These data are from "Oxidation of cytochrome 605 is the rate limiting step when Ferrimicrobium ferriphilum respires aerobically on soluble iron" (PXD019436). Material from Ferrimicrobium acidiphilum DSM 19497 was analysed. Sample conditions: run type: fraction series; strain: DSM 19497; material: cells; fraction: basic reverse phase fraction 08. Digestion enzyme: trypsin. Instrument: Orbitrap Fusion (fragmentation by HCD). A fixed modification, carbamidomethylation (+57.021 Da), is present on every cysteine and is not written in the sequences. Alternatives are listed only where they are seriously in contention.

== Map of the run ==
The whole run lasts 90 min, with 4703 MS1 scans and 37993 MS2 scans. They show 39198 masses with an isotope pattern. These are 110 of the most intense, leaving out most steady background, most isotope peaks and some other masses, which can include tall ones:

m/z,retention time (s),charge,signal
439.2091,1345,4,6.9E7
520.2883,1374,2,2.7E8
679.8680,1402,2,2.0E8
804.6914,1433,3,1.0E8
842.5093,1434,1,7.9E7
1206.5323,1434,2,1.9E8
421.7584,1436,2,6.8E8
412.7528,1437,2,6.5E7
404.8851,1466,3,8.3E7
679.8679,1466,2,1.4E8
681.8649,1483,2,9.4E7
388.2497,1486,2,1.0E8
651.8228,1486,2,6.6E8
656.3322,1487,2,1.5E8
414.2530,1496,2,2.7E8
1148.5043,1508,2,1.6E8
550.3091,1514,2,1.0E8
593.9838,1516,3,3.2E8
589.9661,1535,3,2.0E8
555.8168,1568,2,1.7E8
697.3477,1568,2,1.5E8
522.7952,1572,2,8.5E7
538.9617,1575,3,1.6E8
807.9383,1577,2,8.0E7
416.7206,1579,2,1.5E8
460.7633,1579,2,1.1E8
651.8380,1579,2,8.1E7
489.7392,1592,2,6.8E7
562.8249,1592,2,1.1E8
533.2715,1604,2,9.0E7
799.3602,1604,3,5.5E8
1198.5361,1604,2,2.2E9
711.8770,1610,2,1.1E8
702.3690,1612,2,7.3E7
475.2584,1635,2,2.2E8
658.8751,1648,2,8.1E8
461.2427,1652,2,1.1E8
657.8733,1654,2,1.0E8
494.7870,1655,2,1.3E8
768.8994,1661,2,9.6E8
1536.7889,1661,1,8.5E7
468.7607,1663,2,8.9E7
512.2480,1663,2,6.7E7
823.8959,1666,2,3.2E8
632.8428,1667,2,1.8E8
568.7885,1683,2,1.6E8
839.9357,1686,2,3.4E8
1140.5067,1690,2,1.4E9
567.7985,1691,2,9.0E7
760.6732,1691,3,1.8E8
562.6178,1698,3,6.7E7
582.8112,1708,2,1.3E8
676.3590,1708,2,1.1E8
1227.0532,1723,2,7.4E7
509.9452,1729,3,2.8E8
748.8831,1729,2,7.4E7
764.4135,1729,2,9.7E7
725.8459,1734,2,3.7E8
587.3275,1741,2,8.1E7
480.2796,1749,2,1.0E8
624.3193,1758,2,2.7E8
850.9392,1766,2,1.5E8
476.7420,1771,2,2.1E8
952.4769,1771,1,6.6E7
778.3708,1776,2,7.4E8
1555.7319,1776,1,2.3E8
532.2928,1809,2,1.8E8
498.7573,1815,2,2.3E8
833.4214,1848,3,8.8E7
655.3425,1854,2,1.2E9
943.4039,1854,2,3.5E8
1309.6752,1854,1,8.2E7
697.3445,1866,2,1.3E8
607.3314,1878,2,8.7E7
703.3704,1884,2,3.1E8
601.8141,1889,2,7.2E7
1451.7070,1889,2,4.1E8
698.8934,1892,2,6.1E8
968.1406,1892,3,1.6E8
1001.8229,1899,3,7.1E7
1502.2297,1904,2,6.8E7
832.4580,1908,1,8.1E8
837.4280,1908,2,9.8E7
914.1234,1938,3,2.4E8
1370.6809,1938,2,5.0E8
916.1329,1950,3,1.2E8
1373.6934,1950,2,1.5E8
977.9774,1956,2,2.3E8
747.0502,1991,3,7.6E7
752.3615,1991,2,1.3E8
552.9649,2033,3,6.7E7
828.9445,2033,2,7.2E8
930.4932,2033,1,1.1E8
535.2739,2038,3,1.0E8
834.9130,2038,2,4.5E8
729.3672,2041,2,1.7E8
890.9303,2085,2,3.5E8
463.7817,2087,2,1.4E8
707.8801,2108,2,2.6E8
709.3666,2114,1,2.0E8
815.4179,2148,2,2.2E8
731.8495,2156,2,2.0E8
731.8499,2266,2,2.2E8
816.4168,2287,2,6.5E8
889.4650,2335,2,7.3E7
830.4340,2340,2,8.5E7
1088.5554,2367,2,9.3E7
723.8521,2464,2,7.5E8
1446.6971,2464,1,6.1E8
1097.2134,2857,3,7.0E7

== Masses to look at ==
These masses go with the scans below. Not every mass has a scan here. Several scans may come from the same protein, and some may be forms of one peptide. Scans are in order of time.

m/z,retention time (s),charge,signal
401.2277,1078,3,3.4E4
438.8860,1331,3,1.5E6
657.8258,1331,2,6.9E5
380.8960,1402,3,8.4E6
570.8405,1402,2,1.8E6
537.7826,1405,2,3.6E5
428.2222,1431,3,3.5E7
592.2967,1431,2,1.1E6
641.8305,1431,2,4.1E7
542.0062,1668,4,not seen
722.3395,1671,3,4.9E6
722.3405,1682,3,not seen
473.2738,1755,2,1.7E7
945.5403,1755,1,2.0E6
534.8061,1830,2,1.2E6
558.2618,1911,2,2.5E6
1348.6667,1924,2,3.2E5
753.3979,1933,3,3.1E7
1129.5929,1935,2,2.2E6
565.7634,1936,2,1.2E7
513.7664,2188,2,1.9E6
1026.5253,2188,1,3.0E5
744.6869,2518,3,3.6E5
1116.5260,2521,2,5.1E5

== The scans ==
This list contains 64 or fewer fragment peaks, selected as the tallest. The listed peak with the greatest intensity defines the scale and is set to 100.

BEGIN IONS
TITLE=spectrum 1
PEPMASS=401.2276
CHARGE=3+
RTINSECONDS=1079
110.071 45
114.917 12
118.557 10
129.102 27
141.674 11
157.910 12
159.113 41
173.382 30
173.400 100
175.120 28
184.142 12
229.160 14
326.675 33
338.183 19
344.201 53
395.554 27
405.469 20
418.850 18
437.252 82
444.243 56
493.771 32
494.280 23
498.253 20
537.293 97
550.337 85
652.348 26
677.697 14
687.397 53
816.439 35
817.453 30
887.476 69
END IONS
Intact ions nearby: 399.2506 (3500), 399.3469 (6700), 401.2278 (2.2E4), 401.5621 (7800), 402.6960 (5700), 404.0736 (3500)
Interpreted peaks: y1 at 175.120, y2 at 338.183, y3 at 437.252, y4 at 550.337, y5 at 687.397, y5²⁺ at 344.201, y6 at 816.439, y7 at 887.476, y7²⁺ at 444.243, y8²⁺ at 493.771, y9²⁺ at 537.293, b6 at 652.348, b6²⁺ at 326.675, b5-NH3 at 498.253, parent-NH3³⁺ at 395.554, immonium H at 110.071
Peptide candidates: {"KSVAEHIVYR": "99%"}
From: Small ribosomal subunit protein uS7 (rpsG, A0A0D8FWS8)

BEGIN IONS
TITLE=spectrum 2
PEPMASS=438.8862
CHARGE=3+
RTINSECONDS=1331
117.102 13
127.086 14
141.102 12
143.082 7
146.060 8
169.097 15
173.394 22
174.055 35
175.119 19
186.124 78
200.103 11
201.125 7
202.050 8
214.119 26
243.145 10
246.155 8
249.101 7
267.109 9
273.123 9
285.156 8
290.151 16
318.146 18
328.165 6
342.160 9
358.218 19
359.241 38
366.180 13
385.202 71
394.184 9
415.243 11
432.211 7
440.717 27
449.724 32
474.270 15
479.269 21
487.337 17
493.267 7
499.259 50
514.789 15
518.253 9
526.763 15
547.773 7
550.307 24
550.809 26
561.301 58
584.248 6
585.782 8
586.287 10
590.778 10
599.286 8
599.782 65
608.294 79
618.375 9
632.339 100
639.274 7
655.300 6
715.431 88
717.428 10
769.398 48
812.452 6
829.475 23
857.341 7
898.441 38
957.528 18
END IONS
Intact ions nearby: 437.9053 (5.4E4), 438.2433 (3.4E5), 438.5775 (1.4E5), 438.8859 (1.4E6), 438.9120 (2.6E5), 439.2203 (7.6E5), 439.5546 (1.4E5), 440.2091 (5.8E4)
Interpreted peaks: y1 at 175.119, y2 at 246.155, y3 at 359.241, y4 at 474.270, y5 at 561.301, y6 at 632.339, y7 at 769.398, y7²⁺ at 385.202, y8 at 898.441, y8²⁺ at 449.724, y9²⁺ at 499.259, y10²⁺ at 608.294, b2 at 318.146, b5²⁺ at 342.160, y8-H2O²⁺ at 440.717, y10-H2O²⁺ at 599.286, y10-NH3²⁺ at 599.782, a2 at 290.151, internal EH-H2O at 249.101, internal EH at 267.109, internal VEH at 366.180, internal W(diox)VEH at 584.248
Peptide candidates: {"VW(diox)VEHASDIAR": "90%"}
From: Succinate--CoA ligase [ADP-forming] subunit beta (sucC, A0A0D8FTE7)

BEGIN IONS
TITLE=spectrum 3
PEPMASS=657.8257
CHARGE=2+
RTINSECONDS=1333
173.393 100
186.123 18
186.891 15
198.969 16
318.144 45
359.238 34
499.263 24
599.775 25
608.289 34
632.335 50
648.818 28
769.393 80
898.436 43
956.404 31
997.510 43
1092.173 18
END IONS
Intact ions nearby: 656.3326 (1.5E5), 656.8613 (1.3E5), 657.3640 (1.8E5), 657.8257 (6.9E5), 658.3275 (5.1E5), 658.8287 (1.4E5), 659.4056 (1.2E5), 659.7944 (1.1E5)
Same neutral mass as scan 2, in a different charge state and at about the same time. The peaks in common include that scan's b2, y3, y6, y7, y8 and y10²⁺.
Interpreted peaks: y3 at 359.238, y6 at 632.335, y7 at 769.393, y8 at 898.436, y9 at 997.510, y10²⁺ at 608.289, b2 at 318.144, b8 at 956.404, y10-NH3²⁺ at 599.775, parent-H2O²⁺ at 648.818
Peptide candidates: {"VW(diox)VEHASDIAR": "90%"}
From: Succinate--CoA ligase [ADP-forming] subunit beta (sucC, A0A0D8FTE7)

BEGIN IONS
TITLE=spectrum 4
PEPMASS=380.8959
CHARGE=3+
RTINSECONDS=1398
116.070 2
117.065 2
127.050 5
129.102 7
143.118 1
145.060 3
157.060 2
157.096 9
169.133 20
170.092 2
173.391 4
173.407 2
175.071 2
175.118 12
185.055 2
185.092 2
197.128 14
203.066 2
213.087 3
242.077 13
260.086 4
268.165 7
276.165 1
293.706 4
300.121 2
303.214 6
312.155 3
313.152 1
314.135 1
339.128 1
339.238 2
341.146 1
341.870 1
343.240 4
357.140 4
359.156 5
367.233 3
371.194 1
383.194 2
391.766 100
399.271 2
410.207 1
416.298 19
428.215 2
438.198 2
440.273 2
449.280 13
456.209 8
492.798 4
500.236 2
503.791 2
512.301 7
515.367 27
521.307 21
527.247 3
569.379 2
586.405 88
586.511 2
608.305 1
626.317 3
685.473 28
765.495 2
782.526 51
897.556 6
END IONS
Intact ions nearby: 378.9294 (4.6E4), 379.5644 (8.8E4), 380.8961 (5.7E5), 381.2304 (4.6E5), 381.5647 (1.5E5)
Interpreted peaks: y1 at 175.118, y2 at 303.214, y3 at 416.298, y4 at 515.367, y5 at 586.405, y5²⁺ at 293.706, y6 at 685.473, y6²⁺ at 343.240, y7 at 782.526, y7²⁺ at 391.766, y8 at 897.556, y8²⁺ at 449.280, y9²⁺ at 492.798, y10²⁺ at 521.307, b2 at 157.096, b4 at 359.156, b5 at 456.209, b7 at 626.317, y3-NH3 at 399.271, y5-NH3 at 569.379, y7-NH3 at 765.495, y8-H2O²⁺ at 440.273, y10-H2O²⁺ at 512.301, b4-H2O at 341.146, b5-H2O at 438.198, b7-H2O at 608.305, a2 at 129.102, a5 at 428.215, internal GS-CO at 117.065, internal GS-H2O at 127.050, internal GS at 145.060, internal PV-CO at 169.133, internal SD-CO at 175.071, internal SD-H2O at 185.055, internal DP-CO at 185.092, internal PV at 197.128, internal SD at 203.066, internal DP at 213.087, internal GSD-H2O at 242.077, internal GSD at 260.086, internal PVA at 268.165, internal SDP at 300.121, internal DPV at 312.155, internal GSDP at 357.140, internal PVAV at 367.233, internal DPVA at 383.194
Peptide candidates: {"VGSDPVAVLKR": "99%"}
From: Small ribosomal subunit protein uS7 (rpsG, A0A0D8FWS8)

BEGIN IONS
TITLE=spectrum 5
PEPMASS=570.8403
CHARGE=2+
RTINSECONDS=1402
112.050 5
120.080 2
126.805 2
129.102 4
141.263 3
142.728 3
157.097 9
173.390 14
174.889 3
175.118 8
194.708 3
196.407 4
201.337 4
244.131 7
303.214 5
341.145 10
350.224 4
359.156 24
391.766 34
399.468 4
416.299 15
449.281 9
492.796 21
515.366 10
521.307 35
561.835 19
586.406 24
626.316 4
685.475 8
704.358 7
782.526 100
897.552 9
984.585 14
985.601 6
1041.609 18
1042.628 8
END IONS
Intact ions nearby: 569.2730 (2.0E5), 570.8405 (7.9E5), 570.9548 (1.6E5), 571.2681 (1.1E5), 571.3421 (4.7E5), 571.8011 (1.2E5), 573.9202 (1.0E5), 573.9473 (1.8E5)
Same neutral mass as scan 4, at another charge and at about the same time. Recurring here: that scan's y5, y6, y7, y7²⁺, y8, y8²⁺, y9²⁺ and y10²⁺.
Interpreted peaks: y1 at 175.118, y2 at 303.214, y3 at 416.299, y4 at 515.366, y5 at 586.406, y6 at 685.475, y7 at 782.526, y7²⁺ at 391.766, y8 at 897.552, y8²⁺ at 449.281, y9 at 984.585, y9²⁺ at 492.796, y10 at 1041.609, y10²⁺ at 521.307, b2 at 157.097, b3 at 244.131, b4 at 359.156, b7 at 626.316, b4-H2O at 341.145, a2 at 129.102, parent-H2O²⁺ at 561.835
Peptide candidates: {"VGSDPVAVLKR": "99%"}
From: Small ribosomal subunit protein uS7 (rpsG, A0A0D8FWS8)

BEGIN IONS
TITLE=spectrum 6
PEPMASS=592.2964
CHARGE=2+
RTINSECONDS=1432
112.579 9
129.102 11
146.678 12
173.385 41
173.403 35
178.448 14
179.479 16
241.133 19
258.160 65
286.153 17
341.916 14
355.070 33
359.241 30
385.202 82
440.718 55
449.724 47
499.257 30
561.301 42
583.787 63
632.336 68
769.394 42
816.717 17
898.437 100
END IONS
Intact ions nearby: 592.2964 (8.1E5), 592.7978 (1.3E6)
Against scan 2, this peptide measures about 131.06 Da lighter. The peaks in common include scan 2's y3, y5, y6, y7, y7²⁺, y8, y8²⁺ and y9²⁺.
Interpreted peaks: y3 at 359.241, y5 at 561.301, y6 at 632.336, y7 at 769.394, y7²⁺ at 385.202, y8 at 898.437, y8²⁺ at 449.724, y9²⁺ at 499.257, b2 at 286.153, y8-H2O²⁺ at 440.718, a2 at 258.160, parent-NH3²⁺ at 583.787
Peptide candidates: {"WVEHASDIAR": "99%"}
From: Succinate--CoA ligase [ADP-forming] subunit beta (sucC, A0A0D8FTE7)

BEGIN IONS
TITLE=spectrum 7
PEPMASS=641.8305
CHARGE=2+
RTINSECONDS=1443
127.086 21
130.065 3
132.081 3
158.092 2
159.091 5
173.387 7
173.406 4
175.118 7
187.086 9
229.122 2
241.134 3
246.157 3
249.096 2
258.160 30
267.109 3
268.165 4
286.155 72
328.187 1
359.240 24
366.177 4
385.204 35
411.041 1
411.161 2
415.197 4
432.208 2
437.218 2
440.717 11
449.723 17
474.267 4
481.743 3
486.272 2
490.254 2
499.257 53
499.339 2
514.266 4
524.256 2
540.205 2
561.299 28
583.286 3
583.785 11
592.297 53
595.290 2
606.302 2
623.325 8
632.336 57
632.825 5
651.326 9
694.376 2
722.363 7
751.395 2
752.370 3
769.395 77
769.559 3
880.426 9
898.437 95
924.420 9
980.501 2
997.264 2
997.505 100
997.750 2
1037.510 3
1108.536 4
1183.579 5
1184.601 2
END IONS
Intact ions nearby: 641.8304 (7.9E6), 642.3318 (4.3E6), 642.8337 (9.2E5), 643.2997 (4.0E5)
Relative to scan 2, this peptide measures about 31.99 Da lighter. The peaks in common include that scan's y4, y5, y6, y7, y7²⁺, y8, y8²⁺ and y9²⁺. Shifted by that mass, divided by the ion's charge: that scan's b2 to 286.155, y10²⁺ to 592.297.
Interpreted peaks: y1 at 175.118, y2 at 246.157, y3 at 359.240, y4 at 474.267, y5 at 561.299, y6 at 632.336, y7 at 769.395, y7²⁺ at 385.204, y8 at 898.437, y8²⁺ at 449.723, y9 at 997.505, y9²⁺ at 499.257, y10 at 1183.579, y10²⁺ at 592.297, b2 at 286.155, b4 at 514.266, b5 at 651.326, b6 at 722.363, b8 at 924.420, b9 at 1037.510, b10 at 1108.536, y1-NH3 at 158.092, y7-NH3 at 752.370, y8-H2O at 880.426, y8-H2O²⁺ at 440.717, y9-H2O²⁺ at 490.254, y10-H2O²⁺ at 583.286, y10-NH3²⁺ at 583.785, a2 at 258.160, a4 at 486.272, parent-H2O²⁺ at 632.825, internal EH-H2O at 249.096, internal EH at 267.109, internal VEH at 366.177, internal HASD at 411.161, internal WVE at 415.197, internal VEHA at 437.218, immonium W at 159.091
Peptide candidates: {"VWVEHASDIAR": "99%"}
From: Succinate--CoA ligase [ADP-forming] subunit beta (sucC, A0A0D8FTE7)

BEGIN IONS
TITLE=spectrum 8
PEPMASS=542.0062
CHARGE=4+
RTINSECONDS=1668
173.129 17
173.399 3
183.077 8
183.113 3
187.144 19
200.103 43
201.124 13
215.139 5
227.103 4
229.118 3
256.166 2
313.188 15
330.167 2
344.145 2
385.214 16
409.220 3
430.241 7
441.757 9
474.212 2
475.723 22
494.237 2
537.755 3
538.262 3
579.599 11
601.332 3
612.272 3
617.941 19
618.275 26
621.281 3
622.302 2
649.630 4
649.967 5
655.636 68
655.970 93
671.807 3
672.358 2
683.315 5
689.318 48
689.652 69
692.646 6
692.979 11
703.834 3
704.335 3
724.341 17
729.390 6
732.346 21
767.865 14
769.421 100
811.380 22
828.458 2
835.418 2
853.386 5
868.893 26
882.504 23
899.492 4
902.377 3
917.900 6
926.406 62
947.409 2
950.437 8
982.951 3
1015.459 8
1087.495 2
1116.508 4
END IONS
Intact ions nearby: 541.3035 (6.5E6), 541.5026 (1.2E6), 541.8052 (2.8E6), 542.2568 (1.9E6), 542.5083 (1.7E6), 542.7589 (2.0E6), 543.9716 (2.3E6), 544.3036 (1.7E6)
Interpreted peaks: y3 at 409.220, y4 at 538.262, y5 at 724.341, y6 at 853.386, y7 at 950.437, y7²⁺ at 475.723, y8 at 1087.495, y9²⁺ at 622.302, y10²⁺ at 703.834, y11²⁺ at 732.346, y12²⁺ at 767.865, y13²⁺ at 811.380, y14²⁺ at 868.893, y14³⁺ at 579.599, y15²⁺ at 926.406, y15³⁺ at 617.941, y16²⁺ at 982.951, y16³⁺ at 655.636, y17³⁺ at 689.318, b2 at 201.124, y15-NH3²⁺ at 917.900, b2-H2O at 183.113, a2 at 173.129, parent-NH3⁴⁺ at 537.755, internal TL-CO at 187.144, internal TL at 215.139, internal PE at 227.103, internal LD at 229.118, internal TLD at 330.167, internal LDD at 344.145, y15³⁺ M+1 at 618.275, y16³⁺ M+1 at 655.970, y17³⁺ M+1 at 689.652, y10²⁺ M+1 at 704.335
Peptide candidates: {"VTLDDSAGYRHPEWEAYR": "99%"}
From: Succinate--CoA ligase [ADP-forming] subunit beta (sucC, A0A0D8FTE7)

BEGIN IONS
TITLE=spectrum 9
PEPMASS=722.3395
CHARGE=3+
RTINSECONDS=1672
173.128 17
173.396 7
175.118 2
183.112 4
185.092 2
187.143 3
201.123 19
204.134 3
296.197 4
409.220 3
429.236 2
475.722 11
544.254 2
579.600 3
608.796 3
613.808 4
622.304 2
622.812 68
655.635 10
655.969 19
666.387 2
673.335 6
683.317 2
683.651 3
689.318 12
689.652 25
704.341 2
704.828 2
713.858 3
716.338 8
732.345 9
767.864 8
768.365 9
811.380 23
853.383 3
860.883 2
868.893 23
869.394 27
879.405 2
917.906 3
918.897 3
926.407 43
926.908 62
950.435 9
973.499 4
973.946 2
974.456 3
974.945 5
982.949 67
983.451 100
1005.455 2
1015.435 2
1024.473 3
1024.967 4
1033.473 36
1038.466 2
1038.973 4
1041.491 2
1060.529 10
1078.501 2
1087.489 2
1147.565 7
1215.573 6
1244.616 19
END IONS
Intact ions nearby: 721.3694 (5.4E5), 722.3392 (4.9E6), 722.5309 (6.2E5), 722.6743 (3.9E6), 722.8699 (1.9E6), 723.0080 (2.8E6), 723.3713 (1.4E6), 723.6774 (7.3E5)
The same neutral mass as scan 8, in a different charge state and at about the same time. Recurring here: that scan's y11²⁺, y12²⁺, y13²⁺, y14²⁺, y15²⁺, y16²⁺, y16³⁺ and y17³⁺.
Interpreted peaks: y1 at 175.118, y3 at 409.220, y6 at 853.383, y7 at 950.435, y7²⁺ at 475.722, y8 at 1087.489, y9²⁺ at 622.304, y11²⁺ at 732.345, y12²⁺ at 767.864, y13²⁺ at 811.380, y14²⁺ at 868.893, y15²⁺ at 926.407, y16²⁺ at 982.949, y16³⁺ at 655.635, y17²⁺ at 1033.473, y17³⁺ at 689.318, b2 at 201.123, b4 at 429.236, b11 at 1215.573, y16-H2O²⁺ at 973.946, y17-H2O²⁺ at 1024.473, y17-NH3²⁺ at 1024.967, b2-H2O at 183.112, b3-H2O at 296.197, a2 at 173.128, parent-H2O³⁺ at 716.338, y16³⁺ M+1 at 655.969, y17³⁺ M+1 at 689.652, y12²⁺ M+1 at 768.365, y14²⁺ M+1 at 869.394, y15²⁺ M+1 at 926.908, y16-H2O²⁺ M+1 at 974.456, y16²⁺ M+1 at 983.451
Peptide candidates: {"VTLDDSAGYRHPEWEAYR": "99%"}
From: Succinate--CoA ligase [ADP-forming] subunit beta (sucC, A0A0D8FTE7)

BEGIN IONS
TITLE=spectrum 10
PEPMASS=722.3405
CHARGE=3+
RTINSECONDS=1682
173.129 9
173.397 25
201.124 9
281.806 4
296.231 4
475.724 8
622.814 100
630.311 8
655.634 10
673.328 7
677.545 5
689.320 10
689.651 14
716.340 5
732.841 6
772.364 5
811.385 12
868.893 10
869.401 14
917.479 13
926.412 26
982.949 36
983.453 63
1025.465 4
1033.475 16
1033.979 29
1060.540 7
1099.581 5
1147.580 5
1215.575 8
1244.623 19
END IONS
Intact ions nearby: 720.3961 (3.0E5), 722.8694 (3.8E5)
The same precursor as scan 9 and at about the same time. Recurring here: scan 9's y7²⁺, y13²⁺, y14²⁺, y15²⁺, y16²⁺, y16³⁺, y17²⁺ and y17³⁺.
Interpreted peaks: y7²⁺ at 475.724, y13²⁺ at 811.385, y14²⁺ at 868.893, y15²⁺ at 926.412, y16²⁺ at 982.949, y16³⁺ at 655.634, y17²⁺ at 1033.475, y17³⁺ at 689.320, b2 at 201.124, b11 at 1215.575, a2 at 173.129, parent-H2O³⁺ at 716.340, y17³⁺ M+1 at 689.651, y14²⁺ M+1 at 869.401, y16²⁺ M+1 at 983.453, y17²⁺ M+1 at 1033.979
Peptide candidates: {"VTLDDSAGYRHPEWEAYR": "90%"}
From: Succinate--CoA ligase [ADP-forming] subunit beta (sucC, A0A0D8FTE7)

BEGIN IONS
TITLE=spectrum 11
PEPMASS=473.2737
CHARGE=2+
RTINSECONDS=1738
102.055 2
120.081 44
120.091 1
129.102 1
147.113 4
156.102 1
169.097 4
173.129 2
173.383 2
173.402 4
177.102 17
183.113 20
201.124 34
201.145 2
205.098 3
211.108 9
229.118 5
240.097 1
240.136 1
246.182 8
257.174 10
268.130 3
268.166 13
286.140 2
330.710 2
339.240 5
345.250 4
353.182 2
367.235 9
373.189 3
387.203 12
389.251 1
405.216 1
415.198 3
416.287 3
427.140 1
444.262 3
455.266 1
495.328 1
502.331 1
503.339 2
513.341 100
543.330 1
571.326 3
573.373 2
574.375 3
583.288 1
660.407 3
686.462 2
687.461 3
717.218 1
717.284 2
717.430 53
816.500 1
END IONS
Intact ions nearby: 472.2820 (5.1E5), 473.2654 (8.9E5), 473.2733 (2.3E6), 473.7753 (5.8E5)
Interpreted peaks: y1 at 147.113, y2 at 246.182, y3 at 345.250, y4 at 416.287, y5 at 513.341, y5²⁺ at 257.174, y6 at 660.407, y6²⁺ at 330.710, y7 at 717.430, y8 at 816.500, b2 at 229.118, b3 at 286.140, y1-H2O at 129.102, b2-H2O at 211.108, b3-H2O at 268.130, b4-H2O at 415.198, b6-H2O at 583.288, a1 at 102.055, a2 at 201.124, internal PA at 169.097, internal GF-CO at 177.102, internal GF at 205.098, internal PAV at 268.166, internal PAVV at 367.235, internal GFPA at 373.189, immonium F at 120.081
Peptide candidates: {"EVGFPAVVK": "99%"}
From: Succinate--CoA ligase [ADP-forming] subunit beta (sucC, A0A0D8FTE7)

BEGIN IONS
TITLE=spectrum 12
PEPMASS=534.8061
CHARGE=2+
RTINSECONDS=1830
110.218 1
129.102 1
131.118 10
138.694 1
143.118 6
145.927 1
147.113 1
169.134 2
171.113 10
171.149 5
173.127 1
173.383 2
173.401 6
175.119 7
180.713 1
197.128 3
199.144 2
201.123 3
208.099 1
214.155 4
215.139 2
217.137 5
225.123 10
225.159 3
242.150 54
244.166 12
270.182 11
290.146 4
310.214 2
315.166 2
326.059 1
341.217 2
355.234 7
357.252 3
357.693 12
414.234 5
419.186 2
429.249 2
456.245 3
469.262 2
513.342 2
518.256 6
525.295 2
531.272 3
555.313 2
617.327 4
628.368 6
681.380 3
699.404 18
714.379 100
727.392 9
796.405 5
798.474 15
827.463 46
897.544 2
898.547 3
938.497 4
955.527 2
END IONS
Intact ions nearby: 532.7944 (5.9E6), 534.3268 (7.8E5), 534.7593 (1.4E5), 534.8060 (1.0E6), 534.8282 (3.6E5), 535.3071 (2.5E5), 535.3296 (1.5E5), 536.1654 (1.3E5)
Interpreted peaks: y1 at 175.119, y2 at 290.146, y3 at 419.186, y4 at 518.256, y5 at 617.327, y6 at 714.379, y6²⁺ at 357.693, y7 at 827.463, y7²⁺ at 414.234, y8 at 955.527, b2 at 242.150, b3 at 355.234, y8-NH3 at 938.497, y8-H2O²⁺ at 469.262, b2-NH3 at 225.123, a2 at 214.155, internal PV-CO at 169.134, internal VV-CO at 171.149, internal PV at 197.128, internal VV at 199.144, internal LPV at 310.214
Peptide candidates: {"LQLPVVEDR": "99%"}
From: Cystathionine gamma-synthase (metB, A0A0D8FVL0)

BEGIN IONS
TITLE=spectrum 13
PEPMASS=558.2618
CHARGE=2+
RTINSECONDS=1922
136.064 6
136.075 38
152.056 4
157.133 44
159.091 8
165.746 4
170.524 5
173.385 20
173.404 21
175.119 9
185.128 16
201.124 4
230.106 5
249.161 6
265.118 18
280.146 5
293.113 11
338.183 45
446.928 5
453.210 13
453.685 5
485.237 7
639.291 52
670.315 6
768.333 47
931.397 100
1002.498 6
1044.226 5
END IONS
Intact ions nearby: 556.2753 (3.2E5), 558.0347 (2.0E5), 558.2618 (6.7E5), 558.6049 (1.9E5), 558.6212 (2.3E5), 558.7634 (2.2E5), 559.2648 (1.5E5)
Interpreted peaks: y1 at 175.119, y2 at 338.183, y3 at 453.210, y4 at 639.291, y5 at 768.333, y6 at 931.397, b2 at 185.128, a2 at 157.133, internal YE-CO at 265.118, internal YE at 293.113, immonium Y at 136.075, immonium W at 159.091
Peptide candidates: {"ALYEWDYR": "99%"}
From: Replication factor C large subunit (FEAC_00500, A0A0D8FXW2)

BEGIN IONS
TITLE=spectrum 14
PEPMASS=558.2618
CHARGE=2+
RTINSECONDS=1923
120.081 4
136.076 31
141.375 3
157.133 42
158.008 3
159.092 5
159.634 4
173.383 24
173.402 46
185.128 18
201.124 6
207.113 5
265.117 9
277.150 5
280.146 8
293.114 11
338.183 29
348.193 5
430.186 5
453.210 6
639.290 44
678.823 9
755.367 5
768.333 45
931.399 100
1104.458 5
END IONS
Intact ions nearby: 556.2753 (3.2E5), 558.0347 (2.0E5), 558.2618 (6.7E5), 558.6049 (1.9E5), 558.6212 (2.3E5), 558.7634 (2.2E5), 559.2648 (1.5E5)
The same precursor as scan 13 and at about the same time. Shared peaks include that scan's b2, y2, y3, y4, y5 and y6.
Interpreted peaks: y2 at 338.183, y3 at 453.210, y4 at 639.290, y5 at 768.333, y6 at 931.399, b2 at 185.128, b3 at 348.193, a2 at 157.133, internal YE-CO at 265.117, internal YE at 293.114, immonium Y at 136.076, immonium W at 159.092
Peptide candidates: {"ALYEWDYR": "99%"}
From: Replication factor C large subunit (FEAC_00500, A0A0D8FXW2)

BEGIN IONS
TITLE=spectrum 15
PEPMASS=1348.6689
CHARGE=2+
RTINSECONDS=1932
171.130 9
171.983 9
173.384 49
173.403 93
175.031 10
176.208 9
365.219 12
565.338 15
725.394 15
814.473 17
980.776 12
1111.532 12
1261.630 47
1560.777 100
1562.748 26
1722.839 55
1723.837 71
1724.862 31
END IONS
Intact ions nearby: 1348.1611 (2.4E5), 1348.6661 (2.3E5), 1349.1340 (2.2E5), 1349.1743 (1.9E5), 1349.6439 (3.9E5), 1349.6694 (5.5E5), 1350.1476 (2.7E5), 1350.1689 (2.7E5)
Interpreted peaks: -
Peptide candidates: no reliable match

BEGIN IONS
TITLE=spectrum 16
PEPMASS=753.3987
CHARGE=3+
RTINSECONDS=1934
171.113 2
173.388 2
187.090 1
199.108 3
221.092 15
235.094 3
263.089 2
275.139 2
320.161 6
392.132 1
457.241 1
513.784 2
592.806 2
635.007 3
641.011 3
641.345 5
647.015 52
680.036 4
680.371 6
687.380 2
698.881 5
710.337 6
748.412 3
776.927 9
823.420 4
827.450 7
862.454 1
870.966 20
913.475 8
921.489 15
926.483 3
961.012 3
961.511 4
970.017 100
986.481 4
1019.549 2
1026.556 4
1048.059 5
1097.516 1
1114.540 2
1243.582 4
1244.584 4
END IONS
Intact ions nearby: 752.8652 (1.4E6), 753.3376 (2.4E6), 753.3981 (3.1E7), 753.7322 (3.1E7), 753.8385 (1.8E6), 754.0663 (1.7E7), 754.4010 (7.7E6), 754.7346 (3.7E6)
Interpreted peaks: y7 at 687.380, y9 at 913.475, y9²⁺ at 457.241, y11²⁺ at 592.806, y13²⁺ at 698.881, y14²⁺ at 748.412, y15²⁺ at 776.927, y16²⁺ at 827.450, y17²⁺ at 870.966, y18²⁺ at 921.489, y19²⁺ at 970.017, y19³⁺ at 647.015, y20²⁺ at 1019.549, y20³⁺ at 680.036, y21²⁺ at 1048.059, b2 at 221.092, b3 at 320.161, y17-NH3²⁺ at 862.454, y19-H2O²⁺ at 961.012, y19-NH3²⁺ at 961.511, internal AV at 171.113, internal PT at 199.108, y20³⁺ M+1 at 680.371
Peptide candidates: {"YGVPTSTGVLVRDPEAAVEAAR": "99%"}
From: Succinate--CoA ligase [ADP-forming] subunit beta (sucC, A0A0D8FTE7)
Likely also present: MMEQYLGEETFK/2 at m/z 753.34, with b2 at 263.089, b3 at 392.132, y6 at 710.337, y7 at 823.420, y8 at 986.481, y9 at 1114.540, y10 at 1243.582

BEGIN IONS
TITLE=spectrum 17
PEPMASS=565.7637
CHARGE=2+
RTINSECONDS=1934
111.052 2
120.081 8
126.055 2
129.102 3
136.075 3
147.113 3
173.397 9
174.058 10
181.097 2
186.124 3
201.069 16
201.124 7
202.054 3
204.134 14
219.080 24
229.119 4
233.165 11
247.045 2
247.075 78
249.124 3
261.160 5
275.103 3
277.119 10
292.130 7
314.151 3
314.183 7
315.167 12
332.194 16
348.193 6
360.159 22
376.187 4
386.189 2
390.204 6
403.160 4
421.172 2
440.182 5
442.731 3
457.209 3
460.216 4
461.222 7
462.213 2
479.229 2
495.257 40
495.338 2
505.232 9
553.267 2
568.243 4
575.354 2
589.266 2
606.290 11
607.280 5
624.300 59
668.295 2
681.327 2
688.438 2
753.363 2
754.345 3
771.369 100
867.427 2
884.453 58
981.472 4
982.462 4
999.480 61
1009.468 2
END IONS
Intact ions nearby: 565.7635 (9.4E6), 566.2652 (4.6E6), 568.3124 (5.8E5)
Interpreted peaks: y1 at 147.113, y2 at 204.134, y3 at 332.194, y4 at 495.257, y5 at 624.300, y6 at 771.369, y6²⁺ at 386.189, y7 at 884.453, y7²⁺ at 442.731, y8 at 999.480, b2 at 247.075, b3 at 360.159, y1-H2O at 129.102, y2-H2O at 186.124, y3-H2O at 314.183, y3-NH3 at 315.167, y5-H2O at 606.290, y5-NH3 at 607.280, y6-H2O at 753.363, y6-NH3 at 754.345, y7-NH3 at 867.427, y8-H2O at 981.472, y8-NH3 at 982.462, a2 at 219.080, internal DL-CO at 201.124, internal DL at 229.119, internal LF-CO at 233.165, internal FE-CO at 249.124, internal LF at 261.160, internal FE at 277.119, internal YQ at 292.130, internal DLF at 376.187, internal LFE at 390.204, internal EYQ-H2O at 403.160, internal EYQ at 421.172, internal FEY at 440.182, internal DLFE at 505.232, internal LFEY at 553.267, internal FEYQ at 568.243, immonium F at 120.081, immonium Y at 136.075
Peptide candidates: {"MDLFEYQGK": "99%"}
From: Succinate--CoA ligase [ADP-forming] subunit beta (sucC, A0A0D8FTE7)

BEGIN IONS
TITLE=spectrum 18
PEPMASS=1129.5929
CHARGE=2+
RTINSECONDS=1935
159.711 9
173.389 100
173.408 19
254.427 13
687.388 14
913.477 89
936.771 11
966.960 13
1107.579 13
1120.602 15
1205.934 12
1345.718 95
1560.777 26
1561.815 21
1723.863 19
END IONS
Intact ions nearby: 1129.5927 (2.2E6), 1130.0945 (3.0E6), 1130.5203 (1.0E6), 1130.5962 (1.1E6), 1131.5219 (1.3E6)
Interpreted peaks: y7 at 687.388, y9 at 913.477, b13 at 1345.718, y17-NH3 at 1723.863, parent-H2O²⁺ at 1120.602
Peptide candidates: {"YGVPTSTGVLVRDPEAAVEAAR": "60%", "another sequence or form": "40%"}
From: Succinate--CoA ligase [ADP-forming] subunit beta (sucC, A0A0D8FTE7), if the peptide is right

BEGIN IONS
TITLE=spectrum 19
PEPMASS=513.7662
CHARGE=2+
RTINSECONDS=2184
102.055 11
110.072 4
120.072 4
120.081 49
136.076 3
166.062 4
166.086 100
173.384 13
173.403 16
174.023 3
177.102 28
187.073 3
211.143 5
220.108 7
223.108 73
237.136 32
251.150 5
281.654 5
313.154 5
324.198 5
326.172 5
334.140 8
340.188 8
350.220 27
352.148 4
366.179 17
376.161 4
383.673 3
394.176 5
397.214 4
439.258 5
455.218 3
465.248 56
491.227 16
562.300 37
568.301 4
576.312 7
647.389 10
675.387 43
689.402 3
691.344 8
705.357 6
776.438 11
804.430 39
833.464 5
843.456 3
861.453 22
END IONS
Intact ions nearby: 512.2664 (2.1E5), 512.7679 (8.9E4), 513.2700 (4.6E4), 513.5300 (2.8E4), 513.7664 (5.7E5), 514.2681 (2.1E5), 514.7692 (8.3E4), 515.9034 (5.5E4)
Interpreted peaks: y1 at 166.086, y2 at 223.108, y3 at 352.148, b2 at 237.136, b3 at 350.220, b4 at 465.248, b5 at 562.300, b5²⁺ at 281.654, b6 at 675.387, b7 at 804.430, b8 at 861.453, y3-H2O at 334.140, a6 at 647.389, a7 at 776.438, internal EG at 187.073, internal HI at 251.150, internal IDP at 326.172, internal PLE at 340.188, internal HID at 366.179, internal IDPL at 439.258, internal DPLE at 455.218, immonium E at 102.055, immonium H at 110.072, immonium F at 120.081
Peptide candidates: {"VHIDPLEGF": "99%"}
From: Succinate--CoA ligase [ADP-forming] subunit beta (sucC, A0A0D8FTE7)

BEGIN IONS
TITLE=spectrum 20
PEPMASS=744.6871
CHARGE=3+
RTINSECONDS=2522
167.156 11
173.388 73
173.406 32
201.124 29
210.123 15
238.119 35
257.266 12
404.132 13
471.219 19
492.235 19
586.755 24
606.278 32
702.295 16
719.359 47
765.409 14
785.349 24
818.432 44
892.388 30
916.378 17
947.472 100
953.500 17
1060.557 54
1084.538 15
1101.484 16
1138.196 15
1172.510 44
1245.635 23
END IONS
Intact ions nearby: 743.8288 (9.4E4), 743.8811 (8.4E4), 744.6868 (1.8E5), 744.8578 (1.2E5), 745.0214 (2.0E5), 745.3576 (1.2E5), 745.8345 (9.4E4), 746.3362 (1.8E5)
Interpreted peaks: y4 at 492.235, y5 at 606.278, y6 at 719.359, y7 at 818.432, y8 at 947.472, y9 at 1060.557, y11 at 1245.635, b6 at 471.219, b10 at 785.349, b11 at 916.378, b13 at 1101.484, b14 at 1172.510, a2 at 201.124
Peptide candidates: {"DLGGGAGADAMANALEVINTDEK": "99%"}
From: Succinate--CoA ligase [ADP-forming] subunit beta (sucC, A0A0D8FTE7)

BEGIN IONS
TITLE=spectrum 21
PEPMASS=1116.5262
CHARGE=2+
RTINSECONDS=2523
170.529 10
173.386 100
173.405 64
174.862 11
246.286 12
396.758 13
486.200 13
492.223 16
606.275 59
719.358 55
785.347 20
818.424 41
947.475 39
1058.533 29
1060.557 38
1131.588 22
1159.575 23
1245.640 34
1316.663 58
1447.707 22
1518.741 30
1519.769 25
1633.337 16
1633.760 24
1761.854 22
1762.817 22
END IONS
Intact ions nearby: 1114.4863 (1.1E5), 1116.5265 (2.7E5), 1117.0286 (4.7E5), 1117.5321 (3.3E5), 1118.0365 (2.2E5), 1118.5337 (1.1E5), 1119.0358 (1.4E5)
Same neutral mass as scan 20, in a different charge state and at about the same time. Shared peaks include that scan's b10, y4, y5, y6, y7, y8, y9 and y11.
Interpreted peaks: y4 at 492.223, y5 at 606.275, y6 at 719.358, y7 at 818.424, y8 at 947.475, y9 at 1060.557, y10 at 1131.588, y11 at 1245.640, y12 at 1316.663, y13 at 1447.707, y14 at 1518.741, y15 at 1633.760, y17 at 1761.854, b10 at 785.347
Peptide candidates: {"DLGGGAGADAMANALEVINTDEK": "99%"}
From: Succinate--CoA ligase [ADP-forming] subunit beta (sucC, A0A0D8FTE7)

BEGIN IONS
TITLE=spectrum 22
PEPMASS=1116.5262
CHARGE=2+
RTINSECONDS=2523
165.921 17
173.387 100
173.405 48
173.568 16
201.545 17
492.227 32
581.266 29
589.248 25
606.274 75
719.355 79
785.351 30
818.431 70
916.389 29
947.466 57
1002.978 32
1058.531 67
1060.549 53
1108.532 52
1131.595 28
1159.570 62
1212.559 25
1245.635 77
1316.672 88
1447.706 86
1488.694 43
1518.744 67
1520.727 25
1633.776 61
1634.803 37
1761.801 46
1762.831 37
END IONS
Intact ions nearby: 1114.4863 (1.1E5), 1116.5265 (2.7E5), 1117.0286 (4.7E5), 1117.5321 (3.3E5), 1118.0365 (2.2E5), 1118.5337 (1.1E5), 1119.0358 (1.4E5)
The same precursor as scan 21 and at about the same time. Shared peaks include that scan's y8, y9, y10, y11, y12, y13, y14 and y15.
Interpreted peaks: y4 at 492.227, y5 at 606.274, y6 at 719.355, y7 at 818.431, y8 at 947.466, y9 at 1060.549, y10 at 1131.595, y11 at 1245.635, y12 at 1316.672, y13 at 1447.706, y14 at 1518.744, y15 at 1633.776, y17 at 1761.801, b10 at 785.351, b11 at 916.389, y5-NH3 at 589.248, b8-H2O at 581.266
Peptide candidates: {"DLGGGAGADAMANALEVINTDEK": "99%"}
From: Succinate--CoA ligase [ADP-forming] subunit beta (sucC, A0A0D8FTE7)

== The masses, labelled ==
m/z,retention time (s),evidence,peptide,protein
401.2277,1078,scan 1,KSVAEHIVYR,rpsG
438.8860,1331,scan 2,VW(diox)VEHASDIAR,sucC
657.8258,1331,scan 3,VW(diox)VEHASDIAR,sucC
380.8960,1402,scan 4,VGSDPVAVLKR,rpsG
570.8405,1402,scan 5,VGSDPVAVLKR,rpsG
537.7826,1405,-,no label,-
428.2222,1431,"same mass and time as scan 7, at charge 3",VWVEHASDIAR,sucC
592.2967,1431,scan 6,WVEHASDIAR,sucC
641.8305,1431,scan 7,VWVEHASDIAR,sucC
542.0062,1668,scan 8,VTLDDSAGYRHPEWEAYR,sucC
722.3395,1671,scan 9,VTLDDSAGYRHPEWEAYR,sucC
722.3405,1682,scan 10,VTLDDSAGYRHPEWEAYR,sucC
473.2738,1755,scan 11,EVGFPAVVK,sucC
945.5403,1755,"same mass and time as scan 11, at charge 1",EVGFPAVVK,sucC
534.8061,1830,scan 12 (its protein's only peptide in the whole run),LQLPVVEDR,metB (rests on one peptide)
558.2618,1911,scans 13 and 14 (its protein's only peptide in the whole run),ALYEWDYR,Replication factor C large subunit (A0A0D8FXW2) (rests on one peptide)
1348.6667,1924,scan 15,no label,-
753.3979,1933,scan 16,YGVPTSTGVLVRDPEAAVEAAR,sucC
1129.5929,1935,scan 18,YGVPTSTGVLVRDPEAAVEAAR (uncertain),"sucC, if the peptide is right"
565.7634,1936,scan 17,MDLFEYQGK,sucC
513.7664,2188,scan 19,VHIDPLEGF,sucC
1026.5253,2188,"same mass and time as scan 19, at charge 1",VHIDPLEGF,sucC
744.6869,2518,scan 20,DLGGGAGADAMANALEVINTDEK,sucC
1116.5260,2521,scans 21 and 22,DLGGGAGADAMANALEVINTDEK,sucC

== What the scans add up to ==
- Scans 1, 4 and 5: 2 peptides of Small ribosomal subunit protein uS7 (rpsG, A0A0D8FWS8). These scans cover residues 36-45 and 54-64 of its 156 residues.
- Scans 2, 3, 6, 7, 8, 9, 10, 11, 16, 17, 19, 20, 21 and 22: 8 peptides of Succinate--CoA ligase [ADP-forming] subunit beta (sucC, A0A0D8FTE7). These scans cover residues 1-9, 15-45, 88-98, 139-147, 208-225 and 280-302 of its 383 residues. Scan 18 may belong here too.